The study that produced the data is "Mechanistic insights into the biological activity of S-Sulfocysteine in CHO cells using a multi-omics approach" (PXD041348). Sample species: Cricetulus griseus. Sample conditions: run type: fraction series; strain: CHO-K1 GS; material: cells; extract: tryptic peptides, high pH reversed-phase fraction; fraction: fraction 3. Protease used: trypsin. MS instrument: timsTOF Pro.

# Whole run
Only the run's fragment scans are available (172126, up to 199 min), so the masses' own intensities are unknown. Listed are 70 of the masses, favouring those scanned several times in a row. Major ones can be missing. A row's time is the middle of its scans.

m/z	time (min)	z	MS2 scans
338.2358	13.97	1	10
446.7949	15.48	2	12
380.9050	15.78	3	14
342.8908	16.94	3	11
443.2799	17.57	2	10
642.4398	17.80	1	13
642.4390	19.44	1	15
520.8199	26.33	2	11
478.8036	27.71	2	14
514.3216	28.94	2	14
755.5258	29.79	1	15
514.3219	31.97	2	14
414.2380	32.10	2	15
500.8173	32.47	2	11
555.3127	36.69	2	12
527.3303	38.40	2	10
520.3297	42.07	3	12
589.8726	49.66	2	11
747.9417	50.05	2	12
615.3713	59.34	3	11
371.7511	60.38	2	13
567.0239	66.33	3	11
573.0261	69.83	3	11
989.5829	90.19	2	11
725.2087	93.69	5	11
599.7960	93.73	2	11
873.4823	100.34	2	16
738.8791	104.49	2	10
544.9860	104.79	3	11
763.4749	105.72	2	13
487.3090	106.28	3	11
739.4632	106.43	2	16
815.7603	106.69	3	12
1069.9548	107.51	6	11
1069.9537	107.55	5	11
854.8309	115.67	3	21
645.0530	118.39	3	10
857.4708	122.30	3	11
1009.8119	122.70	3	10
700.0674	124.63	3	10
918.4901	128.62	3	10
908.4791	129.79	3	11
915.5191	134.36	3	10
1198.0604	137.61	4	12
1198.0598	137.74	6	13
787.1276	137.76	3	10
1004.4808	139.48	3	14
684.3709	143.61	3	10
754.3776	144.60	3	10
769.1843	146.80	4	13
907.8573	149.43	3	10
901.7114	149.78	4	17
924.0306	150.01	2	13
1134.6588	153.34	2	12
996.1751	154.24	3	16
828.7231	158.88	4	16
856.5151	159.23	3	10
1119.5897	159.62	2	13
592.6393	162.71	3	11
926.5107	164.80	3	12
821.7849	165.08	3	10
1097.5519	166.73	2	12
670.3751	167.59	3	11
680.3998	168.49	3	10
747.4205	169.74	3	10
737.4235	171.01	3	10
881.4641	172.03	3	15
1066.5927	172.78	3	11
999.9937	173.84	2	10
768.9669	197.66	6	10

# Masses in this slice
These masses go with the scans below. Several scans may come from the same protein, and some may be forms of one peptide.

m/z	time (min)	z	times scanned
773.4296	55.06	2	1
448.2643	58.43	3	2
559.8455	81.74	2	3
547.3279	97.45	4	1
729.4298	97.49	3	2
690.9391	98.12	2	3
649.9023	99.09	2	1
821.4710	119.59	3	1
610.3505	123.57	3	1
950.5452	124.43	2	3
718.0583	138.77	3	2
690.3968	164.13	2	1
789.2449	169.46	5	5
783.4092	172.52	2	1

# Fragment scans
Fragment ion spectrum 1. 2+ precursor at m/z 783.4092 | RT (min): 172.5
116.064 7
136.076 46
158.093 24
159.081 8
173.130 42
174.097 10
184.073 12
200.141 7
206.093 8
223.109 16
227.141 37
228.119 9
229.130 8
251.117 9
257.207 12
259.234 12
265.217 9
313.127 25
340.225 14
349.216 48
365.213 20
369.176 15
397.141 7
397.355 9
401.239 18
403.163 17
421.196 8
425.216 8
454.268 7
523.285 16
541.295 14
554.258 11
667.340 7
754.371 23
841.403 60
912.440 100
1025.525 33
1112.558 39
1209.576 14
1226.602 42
Explained peaks:
- 136.076: Imm-Y
- 158.093: y1-NH3+
- 227.141: b2+
- 340.225: b3+
- 425.216: y3+
- 454.268: b4+
- 523.285: b5-H2O+
- 541.295: b5+
- 554.258: y4+
- 667.340: y5+
- 754.371: y6+
- 841.403: y7+
- 912.440: y8+
- 1025.525: y9+
- 1112.558: y10+
- 1209.576: y11-NH3+
- 1226.602: y11+
Candidate peptides:
  [Acetyl]-ALLNSLASSLESYR (0.99)

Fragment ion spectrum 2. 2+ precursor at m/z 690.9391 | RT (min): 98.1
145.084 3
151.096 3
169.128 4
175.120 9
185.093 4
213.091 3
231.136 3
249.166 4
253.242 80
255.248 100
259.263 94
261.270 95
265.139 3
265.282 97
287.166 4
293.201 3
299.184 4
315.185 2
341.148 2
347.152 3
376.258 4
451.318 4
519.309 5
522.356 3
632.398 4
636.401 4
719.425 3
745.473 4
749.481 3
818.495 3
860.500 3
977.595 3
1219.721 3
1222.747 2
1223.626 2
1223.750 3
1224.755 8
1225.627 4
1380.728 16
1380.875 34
Explained peaks:
- 451.318: y1+
- 519.309: b2+
- 522.356: y2+
- 632.398: b3+
- 636.401: y3+
- 745.473: b4+
- 749.481: y4+
- 977.595: y6+
- 1380.875: prec+
Candidate peptides:
  [TMTpro]-VDIINAK[TMTpro] (0.85)

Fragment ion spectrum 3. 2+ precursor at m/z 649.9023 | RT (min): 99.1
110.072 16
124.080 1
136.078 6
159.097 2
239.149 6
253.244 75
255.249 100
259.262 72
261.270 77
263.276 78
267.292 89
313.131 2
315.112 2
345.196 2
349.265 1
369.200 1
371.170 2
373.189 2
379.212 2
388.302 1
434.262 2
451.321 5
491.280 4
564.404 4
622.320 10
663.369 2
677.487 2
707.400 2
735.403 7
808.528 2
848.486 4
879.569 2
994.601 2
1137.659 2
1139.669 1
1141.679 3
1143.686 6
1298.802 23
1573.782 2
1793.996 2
Explained peaks: none
Candidate peptides: not identified

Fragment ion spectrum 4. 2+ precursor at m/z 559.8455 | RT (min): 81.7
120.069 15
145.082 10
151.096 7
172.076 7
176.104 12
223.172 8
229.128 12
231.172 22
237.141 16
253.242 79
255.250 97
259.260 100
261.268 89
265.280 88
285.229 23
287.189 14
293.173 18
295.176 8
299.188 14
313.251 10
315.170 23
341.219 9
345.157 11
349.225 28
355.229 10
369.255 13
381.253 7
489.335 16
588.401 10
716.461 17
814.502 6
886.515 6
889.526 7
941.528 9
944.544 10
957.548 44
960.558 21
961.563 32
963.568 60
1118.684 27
Explained peaks: none
Candidate peptides: unidentified

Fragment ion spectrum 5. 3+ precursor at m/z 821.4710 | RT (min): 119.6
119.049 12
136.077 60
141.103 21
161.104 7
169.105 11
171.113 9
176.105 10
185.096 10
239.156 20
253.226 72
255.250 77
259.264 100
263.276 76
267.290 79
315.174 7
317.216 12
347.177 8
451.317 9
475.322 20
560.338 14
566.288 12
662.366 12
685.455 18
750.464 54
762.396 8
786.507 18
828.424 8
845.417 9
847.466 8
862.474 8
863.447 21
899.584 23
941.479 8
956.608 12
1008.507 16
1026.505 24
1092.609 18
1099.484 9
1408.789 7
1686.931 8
Explained peaks:
- 451.317: y1+
- 475.322: b2+
- 685.455: b4+
- 750.464: y4+
- 786.507: b5+
- 899.584: b6+
- 956.608: b7+
- 1092.609: y8+
Candidate peptides:
  [TMTpro]-GIPLTLGPTSEPASSPTTK[TMTpro] (0.90)

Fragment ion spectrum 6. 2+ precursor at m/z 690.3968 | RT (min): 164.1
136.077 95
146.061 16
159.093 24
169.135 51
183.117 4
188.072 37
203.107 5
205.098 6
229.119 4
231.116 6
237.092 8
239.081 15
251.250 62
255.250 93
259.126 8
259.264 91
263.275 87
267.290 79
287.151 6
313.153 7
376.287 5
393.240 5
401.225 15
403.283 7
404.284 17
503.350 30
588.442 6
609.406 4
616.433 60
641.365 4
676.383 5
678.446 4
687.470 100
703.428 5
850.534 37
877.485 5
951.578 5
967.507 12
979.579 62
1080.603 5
Explained peaks:
- 136.077: Imm-Y
- 159.093: Imm-W
- 205.098: y1+
- 376.287: a1+
- 401.225: y3+
- 404.284: b1+
- 503.350: b2+
- 588.442: a3+
- 616.433: b3+
- 687.470: b4+
- 850.534: b5+
- 951.578: a6+
- 979.579: b6+
Candidate peptides:
  [TMTpro]-VVLAYEPVW (0.99)

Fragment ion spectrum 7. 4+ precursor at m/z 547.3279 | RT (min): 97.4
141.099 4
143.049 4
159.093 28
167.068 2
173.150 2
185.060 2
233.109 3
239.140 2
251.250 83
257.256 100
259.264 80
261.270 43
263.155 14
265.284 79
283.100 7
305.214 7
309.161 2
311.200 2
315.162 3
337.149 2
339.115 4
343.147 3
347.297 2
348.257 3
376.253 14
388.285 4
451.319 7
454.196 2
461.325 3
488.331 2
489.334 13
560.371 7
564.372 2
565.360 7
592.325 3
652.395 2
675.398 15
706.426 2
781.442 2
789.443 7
Explained peaks:
- 159.093: Imm-W
- 305.214: tag ion
- 348.257: a1+
- 376.253: b1+
- 451.319: y1+
- 489.334: b2+
- 560.371: b3+
- 565.360: y2+
- 652.395: b7-NH3++
- 675.398: b4+
- 789.443: b5+
Candidate peptides:
  [TMTpro]-AIADNVK[TMTpro]DWNK[TMTpro] (0.90)

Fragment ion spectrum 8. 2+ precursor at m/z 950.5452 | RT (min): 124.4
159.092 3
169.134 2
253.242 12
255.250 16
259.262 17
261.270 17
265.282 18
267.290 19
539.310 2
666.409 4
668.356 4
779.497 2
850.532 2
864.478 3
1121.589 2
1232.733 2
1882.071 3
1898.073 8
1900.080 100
Explained peaks:
- 159.092: Imm-W
- 539.310: b2+
- 666.409: y4+
- 668.356: b3+
- 779.497: y5+
- 850.532: y6+
- 864.478: b5+
- 1121.589: b7+
- 1232.733: y9+
- 1900.080: prec+
Candidate peptides:
  [TMTpro]-AYEPVWAIGTGK[TMTpro] (0.90)

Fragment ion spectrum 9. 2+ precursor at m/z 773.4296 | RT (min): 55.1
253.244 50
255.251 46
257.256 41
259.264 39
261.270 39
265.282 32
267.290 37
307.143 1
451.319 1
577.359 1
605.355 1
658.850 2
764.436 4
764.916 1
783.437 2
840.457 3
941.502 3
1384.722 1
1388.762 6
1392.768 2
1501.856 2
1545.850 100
Explained peaks:
- 451.319: y1+
- 577.359: a4+
- 605.355: b4+
- 764.436: prec-H2O++
- 764.916: prec-NH3++
- 783.437: y4+
- 840.457: y5+
- 941.502: y6+
- 1545.850: prec+
Candidate peptides:
  [TMTpro]-GGSVTGATC[Carbamidomethyl]K[TMTpro] (0.90)

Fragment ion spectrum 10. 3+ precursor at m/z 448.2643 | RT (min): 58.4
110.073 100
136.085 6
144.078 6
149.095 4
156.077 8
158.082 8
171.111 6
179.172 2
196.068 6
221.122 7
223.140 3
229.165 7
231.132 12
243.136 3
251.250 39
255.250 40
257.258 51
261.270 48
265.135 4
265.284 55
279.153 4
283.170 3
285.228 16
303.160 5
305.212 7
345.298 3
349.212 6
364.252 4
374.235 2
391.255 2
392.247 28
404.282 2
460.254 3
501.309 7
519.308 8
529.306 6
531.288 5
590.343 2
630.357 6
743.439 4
Explained peaks:
- 110.073: Imm-H
- 305.212: tag ion
- 364.252: a1+
- 392.247: b1+
- 460.254: y4+
- 501.309: a2+
- 529.306: b2+
- 531.288: y5+
- 630.357: y6+
- 743.439: y7+
Candidate peptides:
  [TMTpro]-SHALVAGIDR (0.80)

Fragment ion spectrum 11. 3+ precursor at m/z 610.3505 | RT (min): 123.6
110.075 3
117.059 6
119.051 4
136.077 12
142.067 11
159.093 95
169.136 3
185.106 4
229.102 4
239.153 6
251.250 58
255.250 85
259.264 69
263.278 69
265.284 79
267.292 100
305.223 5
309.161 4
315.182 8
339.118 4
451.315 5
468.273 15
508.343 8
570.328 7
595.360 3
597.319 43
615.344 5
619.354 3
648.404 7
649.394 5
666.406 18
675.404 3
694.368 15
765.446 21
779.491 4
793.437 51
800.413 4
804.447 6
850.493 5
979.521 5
Against scan 8, this peptide measures about 71.05 Da lighter. Shared peaks include that scan's y4+ and y5+. Moved by the same mass: scan 8's b2+ to 468.273 (b1+ here), b3+ to 597.319 (b2+ here), b5+ to 793.437 (b4+ here).
Explained peaks:
- 136.077: Imm-Y
- 159.093: Imm-W
- 451.315: y1+
- 468.273: b1+
- 508.343: y2+
- 597.319: b2+
- 648.404: y4-H2O+
- 649.394: y4-NH3+
- 666.406: y4+
- 694.368: b3+
- 765.446: a4+
- 779.491: y5+
- 793.437: b4+
- 979.521: b5+
Candidate peptides:
  [TMTpro]-YEPVWAIGTGK[TMTpro] (0.99)

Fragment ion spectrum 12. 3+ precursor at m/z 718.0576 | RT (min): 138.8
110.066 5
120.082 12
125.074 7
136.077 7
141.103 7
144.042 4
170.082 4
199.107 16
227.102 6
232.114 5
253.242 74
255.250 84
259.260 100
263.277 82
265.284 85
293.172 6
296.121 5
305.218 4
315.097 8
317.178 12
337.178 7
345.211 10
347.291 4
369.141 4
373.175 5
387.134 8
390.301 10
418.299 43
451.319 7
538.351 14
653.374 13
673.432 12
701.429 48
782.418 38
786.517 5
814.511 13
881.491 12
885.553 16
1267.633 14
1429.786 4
Explained peaks:
- 387.134: internal PEC[Carbamidomethyl]
- 390.301: a1+
- 418.299: b1+
- 451.319: y1+
- 538.351: y2+
- 653.374: y3+
- 673.432: a3+
- 701.429: b3+
- 782.418: y4+
- 786.517: a4+
- 814.511: b4+
- 881.491: y5+
- 885.553: b5+
- 1267.633: y8+
Candidate peptides:
  [TMTpro]-IPWIAPEC[Carbamidomethyl]VEDSK[TMTpro] (0.99)

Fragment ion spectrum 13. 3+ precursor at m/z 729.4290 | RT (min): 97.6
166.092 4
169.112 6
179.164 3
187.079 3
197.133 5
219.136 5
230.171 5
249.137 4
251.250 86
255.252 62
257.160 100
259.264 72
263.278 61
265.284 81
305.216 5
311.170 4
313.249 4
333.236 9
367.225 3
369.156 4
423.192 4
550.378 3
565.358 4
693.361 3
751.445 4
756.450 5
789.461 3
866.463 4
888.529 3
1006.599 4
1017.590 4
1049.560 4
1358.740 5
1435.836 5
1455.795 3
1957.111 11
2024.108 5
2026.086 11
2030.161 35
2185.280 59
Explained peaks:
- 305.216: tag ion
- 565.358: y2+
- 751.445: y3+
- 756.450: y7++
- 866.463: y4+
- 1435.836: b8+
Candidate peptides:
  [TMTpro]-AIADNVK[TMTpro]DWNK[TMTpro] (0.90)

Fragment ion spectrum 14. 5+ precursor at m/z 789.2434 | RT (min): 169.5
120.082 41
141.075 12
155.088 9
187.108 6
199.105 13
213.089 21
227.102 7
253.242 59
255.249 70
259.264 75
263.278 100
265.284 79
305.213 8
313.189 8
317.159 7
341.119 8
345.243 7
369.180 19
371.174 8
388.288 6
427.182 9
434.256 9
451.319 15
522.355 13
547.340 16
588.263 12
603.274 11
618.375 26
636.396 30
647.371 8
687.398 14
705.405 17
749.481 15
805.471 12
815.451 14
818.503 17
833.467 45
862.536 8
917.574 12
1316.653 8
Relative to scan 2, this peptide measures about 2561.32 Da heavier. The peaks in common include scan 2's y1+, y2+, y3+ and y4+.
Explained peaks:
- 120.082: Imm-F
- 305.213: tag ion
- 427.182: internal PDVD
- 434.256: b1+
- 451.319: y1+
- 522.355: y2+
- 547.340: b2+
- 588.263: internal PEFVD
- 618.375: b3+
- 636.396: y3+
- 687.398: b4-H2O+
- 705.405: b4+
- 749.481: y4+
- 805.471: a5+
- 815.451: b5-H2O+
- 833.467: b5+
- 1316.653: b10+
Candidate peptides:
  [TMTpro]-ELASQPDVDGFLVGGASLK[TMTpro]PEFVDIINAK[TMTpro] (0.90)

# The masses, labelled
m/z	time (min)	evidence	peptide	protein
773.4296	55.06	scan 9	[TMTpro]-GGSVTGATC[Carbamidomethyl]K[TMTpro]	Triosephosphate isomerase (A0A8C2N272)
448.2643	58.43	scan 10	[TMTpro]-SHALVAGIDR (uncertain)	Rpl27, if the peptide is right
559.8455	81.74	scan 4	unknown	-
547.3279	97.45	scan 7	[TMTpro]-AIADNVK[TMTpro]DWNK[TMTpro]	Triosephosphate isomerase (A0A8C2N272)
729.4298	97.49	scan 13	[TMTpro]-AIADNVK[TMTpro]DWNK[TMTpro]	Triosephosphate isomerase (A0A8C2N272)
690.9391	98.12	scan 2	[TMTpro]-VDIINAK[TMTpro]	Triosephosphate isomerase (A0A8C2N272)
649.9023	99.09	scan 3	unknown	-
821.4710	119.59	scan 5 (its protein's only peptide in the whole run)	[TMTpro]-GIPLTLGPTSEPASSPTTK[TMTpro]	Phactr4 (rests on one peptide)
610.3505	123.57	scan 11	[TMTpro]-YEPVWAIGTGK[TMTpro]	Triosephosphate isomerase (A0A8C2N272)
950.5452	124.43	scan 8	[TMTpro]-AYEPVWAIGTGK[TMTpro]	Triosephosphate isomerase (A0A8C2N272)
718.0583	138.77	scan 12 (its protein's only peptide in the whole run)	[TMTpro]-IPWIAPEC[Carbamidomethyl]VEDSK[TMTpro]	Jak1 (rests on one peptide)
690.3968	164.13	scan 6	[TMTpro]-VVLAYEPVW	Triosephosphate isomerase (A0A8C2N272)
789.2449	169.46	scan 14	[TMTpro]-ELASQPDVDGFLVGGASLK[TMTpro]PEFVDIINAK[TMTpro]	Triosephosphate isomerase (A0A8C2N272)
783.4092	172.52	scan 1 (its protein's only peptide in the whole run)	[Acetyl]-ALLNSLASSLESYR	Peroxisomal biogenesis factor 11 gamma (A0A061I619) (rests on one peptide)

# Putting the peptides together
- Scans 2, 6, 7, 8, 9, 11, 13 and 14: 7 peptides of Triosephosphate isomerase (A0A8C2N272). These scans cover residues 187-212 and 247-285 of its 286 residues.